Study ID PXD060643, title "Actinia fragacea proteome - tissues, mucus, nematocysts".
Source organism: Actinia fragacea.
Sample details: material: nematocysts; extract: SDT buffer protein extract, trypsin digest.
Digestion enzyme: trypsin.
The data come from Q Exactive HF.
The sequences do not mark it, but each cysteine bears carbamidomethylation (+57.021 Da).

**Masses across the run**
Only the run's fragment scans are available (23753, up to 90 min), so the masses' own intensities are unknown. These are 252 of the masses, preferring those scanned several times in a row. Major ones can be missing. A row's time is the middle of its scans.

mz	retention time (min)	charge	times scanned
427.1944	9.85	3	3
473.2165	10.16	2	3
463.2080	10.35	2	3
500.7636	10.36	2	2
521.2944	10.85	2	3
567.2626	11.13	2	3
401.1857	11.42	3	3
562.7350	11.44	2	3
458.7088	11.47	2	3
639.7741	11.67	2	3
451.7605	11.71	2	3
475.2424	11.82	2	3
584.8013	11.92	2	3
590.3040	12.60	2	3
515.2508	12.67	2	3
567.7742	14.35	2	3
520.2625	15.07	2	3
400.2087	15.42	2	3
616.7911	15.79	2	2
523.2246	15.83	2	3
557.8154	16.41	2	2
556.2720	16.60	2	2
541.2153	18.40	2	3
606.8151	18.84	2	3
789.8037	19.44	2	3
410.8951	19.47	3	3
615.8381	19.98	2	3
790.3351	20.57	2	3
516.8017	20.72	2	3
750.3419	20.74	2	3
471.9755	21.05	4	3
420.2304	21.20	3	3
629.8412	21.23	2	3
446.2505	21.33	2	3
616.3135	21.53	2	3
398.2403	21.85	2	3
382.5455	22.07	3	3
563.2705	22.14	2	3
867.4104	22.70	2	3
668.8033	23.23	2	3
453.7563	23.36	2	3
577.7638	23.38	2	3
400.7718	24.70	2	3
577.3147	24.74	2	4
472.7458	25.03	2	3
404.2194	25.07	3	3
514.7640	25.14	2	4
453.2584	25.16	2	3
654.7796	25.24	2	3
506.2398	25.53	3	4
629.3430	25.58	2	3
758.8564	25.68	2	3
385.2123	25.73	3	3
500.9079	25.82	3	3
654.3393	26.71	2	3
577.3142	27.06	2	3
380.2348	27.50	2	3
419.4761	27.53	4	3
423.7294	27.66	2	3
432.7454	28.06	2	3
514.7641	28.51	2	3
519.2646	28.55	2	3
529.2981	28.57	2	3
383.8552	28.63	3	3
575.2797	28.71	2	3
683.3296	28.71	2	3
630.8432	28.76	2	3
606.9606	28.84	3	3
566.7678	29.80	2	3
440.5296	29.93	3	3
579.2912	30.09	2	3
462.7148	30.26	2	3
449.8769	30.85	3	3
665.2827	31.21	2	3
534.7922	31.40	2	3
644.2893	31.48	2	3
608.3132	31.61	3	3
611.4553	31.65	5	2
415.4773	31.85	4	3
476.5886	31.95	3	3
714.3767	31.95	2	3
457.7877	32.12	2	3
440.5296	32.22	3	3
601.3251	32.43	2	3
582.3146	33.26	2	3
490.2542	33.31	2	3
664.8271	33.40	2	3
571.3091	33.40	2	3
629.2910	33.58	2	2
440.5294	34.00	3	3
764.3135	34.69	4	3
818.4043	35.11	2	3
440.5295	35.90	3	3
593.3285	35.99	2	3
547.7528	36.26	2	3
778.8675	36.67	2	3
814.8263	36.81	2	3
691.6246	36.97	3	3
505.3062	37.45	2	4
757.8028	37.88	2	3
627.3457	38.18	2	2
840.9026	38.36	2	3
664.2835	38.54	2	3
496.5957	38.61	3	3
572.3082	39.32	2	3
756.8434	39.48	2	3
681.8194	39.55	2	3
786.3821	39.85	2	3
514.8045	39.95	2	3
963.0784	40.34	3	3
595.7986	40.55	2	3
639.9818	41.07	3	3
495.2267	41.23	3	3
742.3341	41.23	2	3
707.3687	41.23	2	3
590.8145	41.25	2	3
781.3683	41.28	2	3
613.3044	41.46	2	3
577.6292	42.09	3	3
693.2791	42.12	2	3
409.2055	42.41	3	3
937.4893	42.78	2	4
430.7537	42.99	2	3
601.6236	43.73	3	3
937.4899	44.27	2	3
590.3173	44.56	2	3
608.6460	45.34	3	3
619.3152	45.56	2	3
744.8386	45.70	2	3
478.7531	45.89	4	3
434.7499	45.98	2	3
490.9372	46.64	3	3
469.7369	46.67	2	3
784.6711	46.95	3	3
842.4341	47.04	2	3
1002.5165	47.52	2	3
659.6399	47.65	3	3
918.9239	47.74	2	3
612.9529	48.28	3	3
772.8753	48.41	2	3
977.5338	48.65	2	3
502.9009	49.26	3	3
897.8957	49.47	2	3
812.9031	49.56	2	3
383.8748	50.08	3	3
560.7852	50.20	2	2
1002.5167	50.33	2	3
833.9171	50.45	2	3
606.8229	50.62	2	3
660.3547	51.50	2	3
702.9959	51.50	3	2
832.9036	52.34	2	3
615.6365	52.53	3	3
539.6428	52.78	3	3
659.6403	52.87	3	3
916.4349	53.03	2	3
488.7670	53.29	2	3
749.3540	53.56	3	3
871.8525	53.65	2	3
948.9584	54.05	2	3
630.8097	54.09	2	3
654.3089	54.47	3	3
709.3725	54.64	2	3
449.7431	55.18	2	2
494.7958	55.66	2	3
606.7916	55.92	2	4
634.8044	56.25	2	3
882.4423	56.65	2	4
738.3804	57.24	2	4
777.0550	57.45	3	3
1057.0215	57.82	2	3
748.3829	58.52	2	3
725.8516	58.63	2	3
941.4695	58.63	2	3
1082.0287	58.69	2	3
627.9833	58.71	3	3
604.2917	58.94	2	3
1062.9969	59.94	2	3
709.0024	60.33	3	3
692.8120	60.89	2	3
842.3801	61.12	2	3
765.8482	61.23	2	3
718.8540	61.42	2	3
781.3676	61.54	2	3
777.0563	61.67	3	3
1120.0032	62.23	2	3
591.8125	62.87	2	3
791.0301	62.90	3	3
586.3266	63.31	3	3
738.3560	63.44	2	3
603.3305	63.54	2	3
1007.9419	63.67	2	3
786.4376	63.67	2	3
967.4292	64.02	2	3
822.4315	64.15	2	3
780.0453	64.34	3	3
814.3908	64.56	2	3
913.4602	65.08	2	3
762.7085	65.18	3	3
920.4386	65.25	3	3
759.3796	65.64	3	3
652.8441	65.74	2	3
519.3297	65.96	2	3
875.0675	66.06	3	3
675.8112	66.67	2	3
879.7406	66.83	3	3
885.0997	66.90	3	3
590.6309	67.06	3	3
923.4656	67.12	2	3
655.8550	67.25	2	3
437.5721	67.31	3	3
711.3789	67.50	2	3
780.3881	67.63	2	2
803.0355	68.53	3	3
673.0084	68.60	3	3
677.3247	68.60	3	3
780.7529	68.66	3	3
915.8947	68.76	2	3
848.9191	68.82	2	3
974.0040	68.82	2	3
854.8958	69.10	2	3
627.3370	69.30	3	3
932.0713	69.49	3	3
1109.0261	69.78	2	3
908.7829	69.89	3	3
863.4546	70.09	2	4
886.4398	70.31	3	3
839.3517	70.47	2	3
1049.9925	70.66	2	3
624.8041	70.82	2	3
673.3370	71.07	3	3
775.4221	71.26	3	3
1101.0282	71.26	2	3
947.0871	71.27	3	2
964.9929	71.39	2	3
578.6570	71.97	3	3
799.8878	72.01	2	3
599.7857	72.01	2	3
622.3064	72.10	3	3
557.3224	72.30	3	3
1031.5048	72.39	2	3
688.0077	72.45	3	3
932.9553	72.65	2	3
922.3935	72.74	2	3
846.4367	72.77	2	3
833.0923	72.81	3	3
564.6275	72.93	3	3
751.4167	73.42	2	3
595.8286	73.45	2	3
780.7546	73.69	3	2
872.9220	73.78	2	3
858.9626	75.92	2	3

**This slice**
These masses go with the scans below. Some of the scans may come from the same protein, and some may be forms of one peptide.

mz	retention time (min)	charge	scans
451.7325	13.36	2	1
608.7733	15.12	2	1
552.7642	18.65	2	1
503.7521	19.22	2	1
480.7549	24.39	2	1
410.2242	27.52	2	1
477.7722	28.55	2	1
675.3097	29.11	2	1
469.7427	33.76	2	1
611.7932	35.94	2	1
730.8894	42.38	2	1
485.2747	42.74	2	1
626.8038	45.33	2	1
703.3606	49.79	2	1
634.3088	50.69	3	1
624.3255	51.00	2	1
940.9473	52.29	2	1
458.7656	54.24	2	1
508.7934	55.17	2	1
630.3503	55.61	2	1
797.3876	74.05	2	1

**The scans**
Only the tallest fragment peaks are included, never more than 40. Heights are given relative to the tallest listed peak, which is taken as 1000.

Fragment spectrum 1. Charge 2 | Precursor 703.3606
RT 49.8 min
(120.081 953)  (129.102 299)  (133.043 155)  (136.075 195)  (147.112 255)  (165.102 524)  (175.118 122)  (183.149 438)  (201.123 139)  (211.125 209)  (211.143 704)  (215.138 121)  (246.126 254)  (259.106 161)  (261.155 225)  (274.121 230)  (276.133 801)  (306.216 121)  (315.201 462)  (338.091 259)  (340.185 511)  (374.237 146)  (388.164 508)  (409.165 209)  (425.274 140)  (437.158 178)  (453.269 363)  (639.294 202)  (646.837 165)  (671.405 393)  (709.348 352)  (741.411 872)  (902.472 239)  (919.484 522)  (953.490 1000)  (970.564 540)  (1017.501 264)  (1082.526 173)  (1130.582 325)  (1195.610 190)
Leading candidate: FQLDCAPTVINK
Confidence: secure, 99%
Competing matches: none found
From: Pre-mRNA-processing factor 17 (LOC116304476, A0A6P8IVB8, Actinia tenebrosa)
Ions assigned:
120.081: Imm-F
129.102: y1-H2O
133.043: Imm-C(cam)
147.112: y1
259.106: b2-NH3
261.155: y2
276.133: b2
374.237: y3
671.405: y6
902.472: y8
1017.501: y9
1130.582: y10

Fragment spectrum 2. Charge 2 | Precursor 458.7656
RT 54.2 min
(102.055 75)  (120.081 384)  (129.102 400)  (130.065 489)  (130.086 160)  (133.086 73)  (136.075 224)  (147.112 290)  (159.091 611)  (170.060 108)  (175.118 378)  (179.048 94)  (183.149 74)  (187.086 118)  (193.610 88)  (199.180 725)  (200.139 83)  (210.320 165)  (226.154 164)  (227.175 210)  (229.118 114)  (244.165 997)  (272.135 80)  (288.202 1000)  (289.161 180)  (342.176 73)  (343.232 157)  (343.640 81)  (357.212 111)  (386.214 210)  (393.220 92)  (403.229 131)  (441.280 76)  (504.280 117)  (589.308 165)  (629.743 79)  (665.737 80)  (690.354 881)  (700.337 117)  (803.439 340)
Leading candidate: ILTWDIR
Confidence: secure, 99%
Competing matches: none found
From: Pre-mRNA-processing factor 17 (LOC116304476, A0A6P8IVB8, Actinia tenebrosa)
Ions assigned:
159.091: Imm-W
175.118: y1
199.180: a2
227.175: b2
229.118: int DI
288.202: y2
393.220: y6-H2O 2+
403.229: y3
589.308: y4
690.354: y5
803.439: y6

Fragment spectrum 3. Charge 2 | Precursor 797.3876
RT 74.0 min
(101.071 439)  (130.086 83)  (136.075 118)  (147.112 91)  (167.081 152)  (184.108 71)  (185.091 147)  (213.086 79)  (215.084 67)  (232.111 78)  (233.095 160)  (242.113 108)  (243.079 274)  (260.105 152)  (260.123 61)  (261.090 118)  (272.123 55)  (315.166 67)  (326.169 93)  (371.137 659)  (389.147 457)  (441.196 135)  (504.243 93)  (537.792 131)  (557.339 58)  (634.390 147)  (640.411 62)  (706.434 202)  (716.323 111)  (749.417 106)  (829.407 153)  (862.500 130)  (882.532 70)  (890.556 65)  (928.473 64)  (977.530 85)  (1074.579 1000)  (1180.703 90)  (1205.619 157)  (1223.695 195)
Leading candidate: EMQMPDIDFQLVK
Confidence: secure, 99%
Competing matches: none found
From: Golgi apparatus protein 1-like isoform X1 (LOC116292546, A0A6P8HIS0, Actinia tenebrosa)
Ions assigned:
101.071: Imm-Q
130.086: y1-NH3
147.112: y1
185.091: int PD-CO
213.086: int PD
232.111: int MQ-CO
233.095: a2
243.079: b2-H2O
260.105: int MQ
261.090: b2
326.169: int PDI
371.137: b3-H2O
389.147: b3
441.196: int PDID
504.243: int IDFQ
537.792: y9 2+
634.390: y5
716.323: int PDIDFQ
749.417: y6
862.500: y7
977.530: y8
1074.579: y9
1205.619: y10

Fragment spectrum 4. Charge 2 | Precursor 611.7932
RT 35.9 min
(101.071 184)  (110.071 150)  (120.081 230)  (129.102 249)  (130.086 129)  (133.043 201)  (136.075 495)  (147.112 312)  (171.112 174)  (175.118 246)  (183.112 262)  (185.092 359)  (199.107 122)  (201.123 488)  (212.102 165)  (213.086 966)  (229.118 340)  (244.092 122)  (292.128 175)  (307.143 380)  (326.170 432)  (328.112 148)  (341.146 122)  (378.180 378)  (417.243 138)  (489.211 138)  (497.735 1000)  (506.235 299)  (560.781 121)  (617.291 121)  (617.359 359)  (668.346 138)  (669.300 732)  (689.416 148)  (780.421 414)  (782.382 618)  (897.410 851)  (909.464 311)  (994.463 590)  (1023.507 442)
Leading candidate: LDPDLYQACK
Confidence: secure, 99%
Competing matches: none found
From: Golgi apparatus protein 1-like isoform X1 (LOC116292546, A0A6P8HIS0, Actinia tenebrosa)
Ions assigned:
101.071: Imm-Q
129.102: y1-H2O
130.086: y1-NH3
133.043: Imm-C(cam)
136.075: Imm-Y
147.112: y1
185.092: int DP-CO
201.123: a2
213.086: int DP
229.118: b2
292.128: int YQ
307.143: y2
326.170: b3
328.112: int DPD
378.180: y3
489.211: y4-NH3
497.735: y8 2+
506.235: y4
617.291: int PDLYQ
669.300: y5
782.382: y6
897.410: y7
994.463: y8

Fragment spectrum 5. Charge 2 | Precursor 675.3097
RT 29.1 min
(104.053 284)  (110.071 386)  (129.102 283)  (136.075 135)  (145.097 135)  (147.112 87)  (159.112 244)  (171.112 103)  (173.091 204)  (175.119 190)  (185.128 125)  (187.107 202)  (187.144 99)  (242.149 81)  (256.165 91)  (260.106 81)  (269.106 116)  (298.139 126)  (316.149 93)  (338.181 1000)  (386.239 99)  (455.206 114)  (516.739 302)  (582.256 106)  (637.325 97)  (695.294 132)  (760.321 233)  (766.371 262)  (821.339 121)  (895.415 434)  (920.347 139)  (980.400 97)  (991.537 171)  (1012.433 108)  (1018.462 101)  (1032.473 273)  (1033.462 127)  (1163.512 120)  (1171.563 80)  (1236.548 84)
Leading candidate: SVMHEEALDYR
Confidence: secure, 99%
Competing matches: none found
From: Golgi apparatus protein 1-like isoform X1 (LOC116292546, A0A6P8HIS0, Actinia tenebrosa)
Ions assigned:
104.053: Imm-M
110.071: Imm-H
136.075: Imm-Y
159.112: a2
175.119: y1
185.128: int AL
187.107: b2
269.106: int MH
338.181: y2
455.206: b4
516.739: y8 2+
582.256: y9 2+
637.325: y5
766.371: y6
895.415: y7
1012.433: b9
1032.473: y8
1163.512: y9

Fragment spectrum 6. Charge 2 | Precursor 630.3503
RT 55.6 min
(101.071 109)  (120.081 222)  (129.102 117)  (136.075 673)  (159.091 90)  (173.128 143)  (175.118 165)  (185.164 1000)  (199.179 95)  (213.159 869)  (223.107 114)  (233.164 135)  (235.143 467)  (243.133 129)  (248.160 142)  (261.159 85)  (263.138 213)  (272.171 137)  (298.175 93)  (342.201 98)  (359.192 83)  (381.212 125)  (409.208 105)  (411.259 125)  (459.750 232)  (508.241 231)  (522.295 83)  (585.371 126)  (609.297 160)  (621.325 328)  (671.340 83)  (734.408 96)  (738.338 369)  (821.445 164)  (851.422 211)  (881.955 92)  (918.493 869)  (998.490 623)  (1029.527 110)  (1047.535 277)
Leading candidate: VLEPSILMETK
Confidence: secure, 99%
Competing matches: none found
From: COMM domain-containing protein 5 (LOC116307713, A0A6P8J2S8, Actinia tenebrosa)
Ions assigned:
129.102: y1-H2O
185.164: a2
213.159: b2
243.133: int LE
248.160: y2
298.175: int PSI
342.201: b3
359.192: y3-H2O
411.259: int PSIL
459.750: y8 2+
508.241: y4
621.325: y5
671.340: int PSILME
734.408: y6
821.445: y7
918.493: y8
1029.527: y9-H2O
1047.535: y9

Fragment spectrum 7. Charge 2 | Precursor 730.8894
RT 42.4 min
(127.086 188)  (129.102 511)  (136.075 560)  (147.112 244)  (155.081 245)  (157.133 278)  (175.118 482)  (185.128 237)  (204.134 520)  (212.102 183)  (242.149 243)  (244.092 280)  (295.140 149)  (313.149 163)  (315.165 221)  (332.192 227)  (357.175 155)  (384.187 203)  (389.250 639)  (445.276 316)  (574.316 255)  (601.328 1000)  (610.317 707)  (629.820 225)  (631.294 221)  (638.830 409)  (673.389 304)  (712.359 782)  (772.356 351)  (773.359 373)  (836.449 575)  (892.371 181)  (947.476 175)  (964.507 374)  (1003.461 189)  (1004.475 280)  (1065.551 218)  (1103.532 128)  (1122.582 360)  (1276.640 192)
Leading candidate: LAGPGTQYVELQGK
Confidence: secure, 99%
Competing matches: none found
From: Protein LONG AFTER FAR-RED 3-like (LOC116297301, A0A6P8I8H4, Actinia tenebrosa)
Ions assigned:
127.086: int GP-CO
129.102: y1-H2O
136.075: Imm-Y
147.112: y1
155.081: int GP
157.133: a2
185.128: b2
204.134: y2
212.102: int GPG
242.149: b3
313.149: int GPGT
315.165: y3-NH3
332.192: y3
384.187: int PGTQ
445.276: y4
574.316: y5
610.317: y11 2+
629.820: y12-H2O 2+
638.830: y12 2+
673.389: y6
836.449: y7
947.476: y8-NH3
964.507: y8
1065.551: y9
1122.582: y10
1276.640: y12

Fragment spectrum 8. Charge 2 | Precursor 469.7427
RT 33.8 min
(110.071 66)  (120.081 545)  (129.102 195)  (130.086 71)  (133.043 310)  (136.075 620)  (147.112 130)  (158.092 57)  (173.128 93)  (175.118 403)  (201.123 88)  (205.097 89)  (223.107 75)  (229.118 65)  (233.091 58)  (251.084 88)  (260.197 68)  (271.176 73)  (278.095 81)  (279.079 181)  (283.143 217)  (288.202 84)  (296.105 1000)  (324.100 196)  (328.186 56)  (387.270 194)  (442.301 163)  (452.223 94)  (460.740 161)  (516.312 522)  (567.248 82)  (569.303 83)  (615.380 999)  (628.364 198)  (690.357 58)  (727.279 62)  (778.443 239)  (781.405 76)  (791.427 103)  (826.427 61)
Leading candidate: CYVEVIR
Confidence: secure, 99%
Competing matches: none found
From: Golgi apparatus protein 1-like isoform X1 (LOC116292546, A0A6P8HIS0, Actinia tenebrosa)
Ions assigned:
133.043: a1
136.075: Imm-Y
158.092: y1-NH3
175.118: y1
201.123: int VE-CO
229.118: int VE
271.176: y2-NH3
288.202: y2
296.105: a2
324.100: b2
328.186: int VEV
387.270: y3
516.312: y4
615.380: y5
778.443: y6

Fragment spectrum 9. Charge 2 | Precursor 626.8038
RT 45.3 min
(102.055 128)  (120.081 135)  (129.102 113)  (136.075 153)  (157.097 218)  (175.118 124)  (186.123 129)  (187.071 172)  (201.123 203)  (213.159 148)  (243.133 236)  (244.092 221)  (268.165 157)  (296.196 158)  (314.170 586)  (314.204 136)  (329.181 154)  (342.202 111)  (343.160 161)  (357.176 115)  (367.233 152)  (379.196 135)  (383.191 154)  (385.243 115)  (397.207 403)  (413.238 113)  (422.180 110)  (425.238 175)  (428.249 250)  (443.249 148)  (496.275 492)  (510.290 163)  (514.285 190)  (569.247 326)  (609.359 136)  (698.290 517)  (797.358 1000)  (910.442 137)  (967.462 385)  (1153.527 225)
Leading candidate: VGEGIVEFSCR
Confidence: secure, 99%
Competing matches: none found
From: Serine-arginine protein 55-like isoform X1 (LOC116304818, A0A6P8ITC6, Actinia tenebrosa)
Ions assigned:
102.055: Imm-E
120.081: Imm-F
129.102: a2
157.097: b2
175.118: y1
244.092: int GEG
342.202: int IVE
343.160: b4
357.176: int GEGI
422.180: y3
569.247: y4
698.290: y5
797.358: y6
910.442: y7
967.462: y8
1153.527: y10

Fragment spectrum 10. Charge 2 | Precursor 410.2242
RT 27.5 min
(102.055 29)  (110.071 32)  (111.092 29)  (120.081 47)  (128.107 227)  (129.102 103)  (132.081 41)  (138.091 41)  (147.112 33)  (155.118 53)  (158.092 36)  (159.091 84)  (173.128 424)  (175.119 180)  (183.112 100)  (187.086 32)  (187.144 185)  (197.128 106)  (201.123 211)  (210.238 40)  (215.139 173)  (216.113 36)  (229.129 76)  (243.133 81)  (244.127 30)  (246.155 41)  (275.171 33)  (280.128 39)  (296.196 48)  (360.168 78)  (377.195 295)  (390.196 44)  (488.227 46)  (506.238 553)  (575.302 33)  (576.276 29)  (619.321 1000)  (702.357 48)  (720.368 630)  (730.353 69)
Leading candidate: VTLEMAR
Confidence: secure, 99%
Competing matches: none found
From: Serine-arginine protein 55-like isoform X1 (LOC116304818, A0A6P8ITC6, Actinia tenebrosa)
Ions assigned:
102.055: Imm-E
158.092: y1-NH3
173.128: a2
175.119: y1
183.112: b2-H2O
187.144: int TL-CO
197.128: int TL-H2O
201.123: b2
215.139: int TL
229.129: y2-NH3
243.133: int LE
246.155: y2
296.196: b3-H2O
360.168: y3-NH3
377.195: y3
488.227: y4-H2O
506.238: y4
619.321: y5
702.357: y6-H2O
720.368: y6

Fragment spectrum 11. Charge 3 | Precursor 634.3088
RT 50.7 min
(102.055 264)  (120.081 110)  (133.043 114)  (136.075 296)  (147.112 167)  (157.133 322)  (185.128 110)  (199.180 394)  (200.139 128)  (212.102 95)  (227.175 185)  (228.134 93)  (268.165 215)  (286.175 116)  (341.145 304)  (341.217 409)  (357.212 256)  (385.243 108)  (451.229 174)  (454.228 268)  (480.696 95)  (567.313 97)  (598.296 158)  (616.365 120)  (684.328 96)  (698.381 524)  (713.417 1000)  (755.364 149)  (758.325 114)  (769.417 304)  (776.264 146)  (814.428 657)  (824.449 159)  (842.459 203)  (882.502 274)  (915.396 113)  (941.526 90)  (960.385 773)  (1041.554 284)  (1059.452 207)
Leading candidate: AIEHFCSDVEPNELLK
Confidence: secure, 99%
Competing matches: none found
From: Golgi apparatus protein 1-like isoform X1 (LOC116292546, A0A6P8HIS0, Actinia tenebrosa)
Ions assigned:
102.055: Imm-E
120.081: Imm-F
133.043: Imm-C(cam)
147.112: y1
157.133: a2
185.128: b2
199.180: int LL-CO
212.102: int PN
227.175: int LL
286.175: a3
341.145: int EPN
357.212: y6 2+
451.229: b4
454.228: int PNEL
480.696: b8 2+
567.313: int PNELL
598.296: b5
616.365: y5
713.417: y6
758.325: b6
824.449: y7-H2O
842.459: y7
941.526: y8
960.385: b8
1059.452: b9

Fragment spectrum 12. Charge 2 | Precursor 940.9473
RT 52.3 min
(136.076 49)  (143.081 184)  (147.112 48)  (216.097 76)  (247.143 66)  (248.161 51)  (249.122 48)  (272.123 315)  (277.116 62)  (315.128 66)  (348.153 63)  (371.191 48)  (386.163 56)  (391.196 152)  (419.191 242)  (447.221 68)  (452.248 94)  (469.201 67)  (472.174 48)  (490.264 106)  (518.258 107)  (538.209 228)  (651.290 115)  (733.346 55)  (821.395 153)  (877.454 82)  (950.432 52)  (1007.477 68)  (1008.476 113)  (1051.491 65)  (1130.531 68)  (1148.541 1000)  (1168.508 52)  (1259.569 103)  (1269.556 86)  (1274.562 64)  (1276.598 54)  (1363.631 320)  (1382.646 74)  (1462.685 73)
Leading candidate: AAEFVSQPTEGLICCAK
Confidence: secure, 99%
Competing matches: none found
From: Tudor domain-containing protein 7-like isoform X1 (LOC116305116, A0A6P8IY85, Actinia tenebrosa)
Ions assigned:
143.081: b2
147.112: y1
216.097: int SQ
247.143: int FV
249.122: int EF-CO
272.123: b3
277.116: int EF
348.153: int AEF
391.196: a4
419.191: b4
447.221: int AEFV
490.264: a5
518.258: b5
538.209: y4
651.290: y5
733.346: b7
821.395: y7
950.432: y8
1051.491: y9
1130.531: y10-H2O
1148.541: y10
1259.569: y11-NH3
1276.598: y11
1363.631: y12
1462.685: y13

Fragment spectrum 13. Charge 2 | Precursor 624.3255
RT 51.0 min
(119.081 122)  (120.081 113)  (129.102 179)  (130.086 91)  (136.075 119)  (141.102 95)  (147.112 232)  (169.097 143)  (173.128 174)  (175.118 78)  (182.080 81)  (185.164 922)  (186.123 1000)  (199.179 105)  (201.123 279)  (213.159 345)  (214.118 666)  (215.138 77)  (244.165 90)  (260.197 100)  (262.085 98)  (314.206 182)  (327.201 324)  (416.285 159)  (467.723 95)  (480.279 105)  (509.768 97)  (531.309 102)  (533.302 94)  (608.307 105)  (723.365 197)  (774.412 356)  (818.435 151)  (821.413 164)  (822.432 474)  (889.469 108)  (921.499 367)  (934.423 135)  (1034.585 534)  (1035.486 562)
Leading candidate: VITCGWDGVIK
Confidence: secure, 99%
Competing matches: none found
From: Pre-mRNA-processing factor 17 (LOC116304476, A0A6P8IVB8, Actinia tenebrosa)
Ions assigned:
129.102: y1-H2O
130.086: y1-NH3
147.112: y1
185.164: a2
213.159: b2
260.197: y2
314.206: b3
416.285: y4
467.723: y8 2+
531.309: y5
774.412: y7
1035.486: y9
Probable co-eluting peptide: NVLVVNESFVK, charge 2, m/z 624.35; its peaks: b2 214.118, b3 327.201, y4 480.279, y6 723.365, y7 822.432, y8 921.499, y9 1034.585

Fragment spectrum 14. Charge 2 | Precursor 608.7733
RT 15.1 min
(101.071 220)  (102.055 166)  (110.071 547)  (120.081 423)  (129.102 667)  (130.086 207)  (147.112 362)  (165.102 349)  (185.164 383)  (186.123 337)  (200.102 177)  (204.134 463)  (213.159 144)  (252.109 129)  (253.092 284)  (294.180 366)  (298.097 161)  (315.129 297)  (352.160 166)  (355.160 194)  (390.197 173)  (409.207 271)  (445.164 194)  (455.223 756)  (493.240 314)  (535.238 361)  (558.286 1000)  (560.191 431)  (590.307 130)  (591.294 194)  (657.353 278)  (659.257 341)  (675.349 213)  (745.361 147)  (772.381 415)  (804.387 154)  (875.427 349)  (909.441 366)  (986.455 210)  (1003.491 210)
Leading candidate: FCHDVPAGEGK
Confidence: secure, 99%
Competing matches: none found
From: Golgi apparatus protein 1-like isoform X1 (LOC116292546, A0A6P8HIS0, Actinia tenebrosa)
Ions assigned:
102.055: Imm-E
110.071: Imm-H
120.081: Imm-F
129.102: y1-H2O
130.086: y1-NH3
147.112: y1
186.123: y2-H2O
204.134: y2
253.092: int HD
298.097: int CH
315.129: int AGEG
352.160: int HDV
355.160: int PAGE
390.197: y4
445.164: b3
455.223: y9 2+
535.238: y10 2+
558.286: y6
560.191: b4
657.353: y7
659.257: b5
772.381: y8
909.441: y9

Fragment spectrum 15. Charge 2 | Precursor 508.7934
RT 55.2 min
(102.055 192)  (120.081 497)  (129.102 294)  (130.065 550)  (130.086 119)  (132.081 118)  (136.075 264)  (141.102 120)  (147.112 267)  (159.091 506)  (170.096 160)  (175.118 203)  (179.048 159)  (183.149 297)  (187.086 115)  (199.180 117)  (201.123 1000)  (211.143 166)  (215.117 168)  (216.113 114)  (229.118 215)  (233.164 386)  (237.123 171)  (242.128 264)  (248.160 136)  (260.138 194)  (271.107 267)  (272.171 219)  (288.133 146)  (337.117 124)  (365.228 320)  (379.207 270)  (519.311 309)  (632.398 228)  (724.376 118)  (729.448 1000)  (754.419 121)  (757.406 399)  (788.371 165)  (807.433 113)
Leading candidate: WTPLSLATK
Confidence: secure, 99%
Competing matches: none found
From: Protein LONG AFTER FAR-RED 3-like (LOC116297301, A0A6P8I8H4, Actinia tenebrosa)
Ions assigned:
129.102: y1-H2O
130.086: y1-NH3
147.112: y1
159.091: Imm-W
248.160: y2
260.138: a2
288.133: b2
365.228: y7 2+
519.311: y5
632.398: y6
729.448: y7

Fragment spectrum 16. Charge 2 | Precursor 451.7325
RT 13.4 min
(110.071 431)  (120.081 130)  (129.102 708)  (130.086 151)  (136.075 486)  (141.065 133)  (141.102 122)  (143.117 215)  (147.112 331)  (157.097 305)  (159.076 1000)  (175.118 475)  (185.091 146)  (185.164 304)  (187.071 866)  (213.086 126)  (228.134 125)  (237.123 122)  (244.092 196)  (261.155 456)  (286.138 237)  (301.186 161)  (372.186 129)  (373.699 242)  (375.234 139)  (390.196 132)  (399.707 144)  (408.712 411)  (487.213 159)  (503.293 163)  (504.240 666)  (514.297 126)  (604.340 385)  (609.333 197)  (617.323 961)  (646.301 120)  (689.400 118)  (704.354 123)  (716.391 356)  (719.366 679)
Leading candidate: DAVINENK
Confidence: secure, 99%
Competing matches: none found
From: Golgi apparatus protein 1-like isoform X1 (LOC116292546, A0A6P8HIS0, Actinia tenebrosa)
Ions assigned:
129.102: y1-H2O
130.086: y1-NH3
147.112: y1
159.076: a2
187.071: b2
228.134: int IN
244.092: int NE
261.155: y2
286.138: b3
372.186: y3-H2O
390.196: y3
487.213: y4-NH3
504.240: y4
617.323: y5
716.391: y6

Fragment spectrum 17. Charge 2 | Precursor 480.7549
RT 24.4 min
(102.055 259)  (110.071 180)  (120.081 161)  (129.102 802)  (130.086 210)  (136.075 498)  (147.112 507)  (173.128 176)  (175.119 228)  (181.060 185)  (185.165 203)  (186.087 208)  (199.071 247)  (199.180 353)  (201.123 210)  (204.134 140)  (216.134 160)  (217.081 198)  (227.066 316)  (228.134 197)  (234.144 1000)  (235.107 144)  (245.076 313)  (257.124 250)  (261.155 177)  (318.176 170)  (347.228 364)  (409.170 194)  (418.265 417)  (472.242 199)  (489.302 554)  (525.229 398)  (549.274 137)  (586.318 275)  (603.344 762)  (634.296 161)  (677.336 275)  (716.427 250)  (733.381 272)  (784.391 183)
Leading candidate: EDLNAAISK
Confidence: secure, 99%
Competing matches: none found
From: Serine-arginine protein 55-like isoform X1 (LOC116304818, A0A6P8ITC6, Actinia tenebrosa)
Ions assigned:
102.055: a1
129.102: y1-H2O
130.086: y1-NH3
147.112: y1
186.087: int NA
201.123: y4-NH3 2+
216.134: y2-H2O
217.081: a2
227.066: b2-H2O
228.134: int LN
234.144: y2
245.076: b2
257.124: int NAA
347.228: y3
418.265: y4
472.242: prec-NH3 2+
489.302: y5
525.229: b5-H2O
586.318: y6-NH3
603.344: y6
716.427: y7

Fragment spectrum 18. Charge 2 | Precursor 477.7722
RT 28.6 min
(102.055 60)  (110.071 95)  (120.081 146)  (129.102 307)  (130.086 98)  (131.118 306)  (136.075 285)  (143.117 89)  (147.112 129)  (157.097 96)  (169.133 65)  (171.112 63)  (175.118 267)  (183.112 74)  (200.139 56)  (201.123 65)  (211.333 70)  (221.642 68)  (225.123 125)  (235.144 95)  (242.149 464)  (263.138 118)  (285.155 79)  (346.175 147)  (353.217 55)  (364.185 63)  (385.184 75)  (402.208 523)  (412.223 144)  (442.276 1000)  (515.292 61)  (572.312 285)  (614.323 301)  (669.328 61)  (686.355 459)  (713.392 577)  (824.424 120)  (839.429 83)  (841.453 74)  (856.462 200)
Leading candidate: IQVGDPVAR
Confidence: secure, 99%
Competing matches: none found
From: DNA-directed RNA polymerases I, II, and III subunit RPABC1 (LOC116308381, A0A6P8J3Q6, Actinia tenebrosa)
Ions assigned:
129.102: int VG-CO
143.117: int VA-CO
157.097: int VG
171.112: int VA
175.118: y1
221.642: y4 2+
225.123: b2-NH3
242.149: b2
285.155: int QVG
412.223: y8-H2O 2+
442.276: y4
614.323: y6
713.392: y7
824.424: y8-NH3
841.453: y8

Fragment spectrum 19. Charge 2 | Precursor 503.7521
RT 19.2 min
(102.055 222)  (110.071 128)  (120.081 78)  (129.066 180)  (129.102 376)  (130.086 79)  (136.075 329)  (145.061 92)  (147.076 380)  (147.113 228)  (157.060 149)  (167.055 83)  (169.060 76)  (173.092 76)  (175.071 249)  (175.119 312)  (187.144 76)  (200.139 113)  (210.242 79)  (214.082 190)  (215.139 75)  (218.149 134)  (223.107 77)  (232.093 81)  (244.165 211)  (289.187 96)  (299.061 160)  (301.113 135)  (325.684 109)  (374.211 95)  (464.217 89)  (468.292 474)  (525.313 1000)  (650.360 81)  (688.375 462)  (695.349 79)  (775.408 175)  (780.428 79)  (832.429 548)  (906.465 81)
Leading candidate: SSGSYGPPVR
Confidence: secure, 99%
Competing matches: none found
From: Serine-arginine protein 55-like isoform X1 (LOC116304818, A0A6P8ITC6, Actinia tenebrosa)
Ions assigned:
136.075: Imm-Y
145.061: int SG
147.076: a2
157.060: b2-H2O
175.071: b2
175.119: y1
214.082: b3-H2O
232.093: b3
301.113: b4-H2O
468.292: y4
525.313: y5
688.375: y6
775.408: y7
832.429: y8

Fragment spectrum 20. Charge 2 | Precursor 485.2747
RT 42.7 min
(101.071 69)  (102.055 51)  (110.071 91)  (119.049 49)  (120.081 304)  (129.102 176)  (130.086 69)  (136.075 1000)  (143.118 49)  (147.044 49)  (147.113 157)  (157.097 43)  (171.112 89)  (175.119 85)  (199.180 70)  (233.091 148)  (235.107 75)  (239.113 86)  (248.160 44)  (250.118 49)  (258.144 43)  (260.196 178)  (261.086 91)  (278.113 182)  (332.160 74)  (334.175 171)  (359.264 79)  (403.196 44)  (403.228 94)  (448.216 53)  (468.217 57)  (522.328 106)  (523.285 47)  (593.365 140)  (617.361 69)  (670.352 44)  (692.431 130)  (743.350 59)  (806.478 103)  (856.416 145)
Leading candidate: YNVAYVLK
Confidence: secure, 99%
Competing matches: none found
From: COMM domain-containing protein 5 (LOC116307713, A0A6P8J2S8, Actinia tenebrosa)
Ions assigned:
129.102: y1-H2O
130.086: y1-NH3
136.075: Imm-Y
143.118: int VA-CO
147.113: y1
171.112: int VA
235.107: int AY
250.118: a2
260.196: y2
261.086: b2-NH3
278.113: b2
334.175: int VAY
359.264: y3
448.216: b4
522.328: y4
593.365: y5
692.431: y6
806.478: y7

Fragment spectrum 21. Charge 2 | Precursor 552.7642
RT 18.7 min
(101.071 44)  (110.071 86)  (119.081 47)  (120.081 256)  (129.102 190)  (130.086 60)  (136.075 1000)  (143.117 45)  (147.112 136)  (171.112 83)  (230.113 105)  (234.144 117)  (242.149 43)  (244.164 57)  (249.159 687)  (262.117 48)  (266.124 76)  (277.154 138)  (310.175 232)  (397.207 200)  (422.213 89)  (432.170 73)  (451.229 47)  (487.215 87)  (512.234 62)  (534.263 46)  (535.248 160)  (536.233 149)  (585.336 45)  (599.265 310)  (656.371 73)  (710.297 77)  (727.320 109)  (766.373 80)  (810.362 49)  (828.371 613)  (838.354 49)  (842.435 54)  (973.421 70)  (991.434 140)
Leading candidate: LYTQSDYSK
Confidence: secure, 99%
Competing matches: none found
From: Cytochrome c oxidase subunit NDUFA4-like (LOC116300047, A0A6P8I9G1, Actinia tenebrosa)
Ions assigned:
101.071: Imm-Q
129.102: y1-H2O
130.086: y1-NH3
136.075: Imm-Y
147.112: y1
230.113: int TQ
234.144: y2
249.159: a2
277.154: b2
397.207: y3
432.170: int TQSD
487.215: y8-H2O 2+
512.234: y4
599.265: y5
710.297: y6-NH3
727.320: y6
810.362: y7-H2O
828.371: y7
973.421: y8-H2O
991.434: y8

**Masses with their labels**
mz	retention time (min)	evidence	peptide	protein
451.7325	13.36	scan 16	DAVINENK	Golgi apparatus protein 1-like isoform X1 (A0A6P8HIS0)
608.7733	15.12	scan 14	FCHDVPAGEGK	Golgi apparatus protein 1-like isoform X1 (A0A6P8HIS0)
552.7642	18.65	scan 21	LYTQSDYSK	Cytochrome c oxidase subunit NDUFA4-like (A0A6P8I9G1)
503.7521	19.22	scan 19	SSGSYGPPVR	Serine-arginine protein 55-like isoform X1 (A0A6P8ITC6)
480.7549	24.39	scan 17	EDLNAAISK	Serine-arginine protein 55-like isoform X1 (A0A6P8ITC6)
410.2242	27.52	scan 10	VTLEMAR	Serine-arginine protein 55-like isoform X1 (A0A6P8ITC6)
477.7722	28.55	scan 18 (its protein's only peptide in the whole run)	IQVGDPVAR	DNA-directed RNA polymerases I, II, and III subunit RPABC1 (A0A6P8J3Q6) (rests on one peptide)
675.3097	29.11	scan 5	SVMHEEALDYR	Golgi apparatus protein 1-like isoform X1 (A0A6P8HIS0)
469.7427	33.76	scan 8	CYVEVIR	Golgi apparatus protein 1-like isoform X1 (A0A6P8HIS0)
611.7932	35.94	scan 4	LDPDLYQACK	Golgi apparatus protein 1-like isoform X1 (A0A6P8HIS0)
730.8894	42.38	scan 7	LAGPGTQYVELQGK	Protein LONG AFTER FAR-RED 3-like (A0A6P8I8H4)
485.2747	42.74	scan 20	YNVAYVLK	COMM domain-containing protein 5 (A0A6P8J2S8)
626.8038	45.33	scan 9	VGEGIVEFSCR	Serine-arginine protein 55-like isoform X1 (A0A6P8ITC6)
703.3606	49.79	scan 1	FQLDCAPTVINK	Pre-mRNA-processing factor 17 (A0A6P8IVB8)
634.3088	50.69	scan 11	AIEHFCSDVEPNELLK	Golgi apparatus protein 1-like isoform X1 (A0A6P8HIS0)
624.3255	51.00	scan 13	VITCGWDGVIK	Pre-mRNA-processing factor 17 (A0A6P8IVB8)
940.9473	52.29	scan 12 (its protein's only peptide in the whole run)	AAEFVSQPTEGLICCAK	Tudor domain-containing protein 7-like isoform X1 (A0A6P8IY85) (rests on one peptide)
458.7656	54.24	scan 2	ILTWDIR	Pre-mRNA-processing factor 17 (A0A6P8IVB8)
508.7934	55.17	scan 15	WTPLSLATK	Protein LONG AFTER FAR-RED 3-like (A0A6P8I8H4)
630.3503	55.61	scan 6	VLEPSILMETK	COMM domain-containing protein 5 (A0A6P8J2S8)
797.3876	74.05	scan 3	EMQMPDIDFQLVK	Golgi apparatus protein 1-like isoform X1 (A0A6P8HIS0)

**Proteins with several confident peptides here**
- Scans 1, 2 and 13: 3 peptides of Pre-mRNA-processing factor 17 (LOC116304476, A0A6P8IVB8, Actinia tenebrosa). These scans cover residues 48-59, 398-404 and 564-574 of its 577 residues.
- Scans 3, 4, 5, 8, 11, 14 and 16: 7 peptides of Golgi apparatus protein 1-like isoform X1 (LOC116292546, A0A6P8HIS0, Actinia tenebrosa). These scans cover residues 300-310, 539-548, 761-768, 844-856, 861-876, 956-966 and 1009-1015 of its 1141 residues.
- Scans 6 and 20: 2 peptides of COMM domain-containing protein 5 (LOC116307713, A0A6P8J2S8, Actinia tenebrosa). These scans cover residues 166-176 and 197-204 of its 219 residues.
- Scans 7 and 15: 2 peptides of Protein LONG AFTER FAR-RED 3-like (LOC116297301, A0A6P8I8H4, Actinia tenebrosa). These scans cover residues 78-91 and 479-487 of its 601 residues.
- Scans 9, 10, 17 and 19: 4 peptides of Serine-arginine protein 55-like isoform X1 (LOC116304818, A0A6P8ITC6, Actinia tenebrosa). These scans cover residues 65-71, 111-120 and 159-178 of its 281 residues.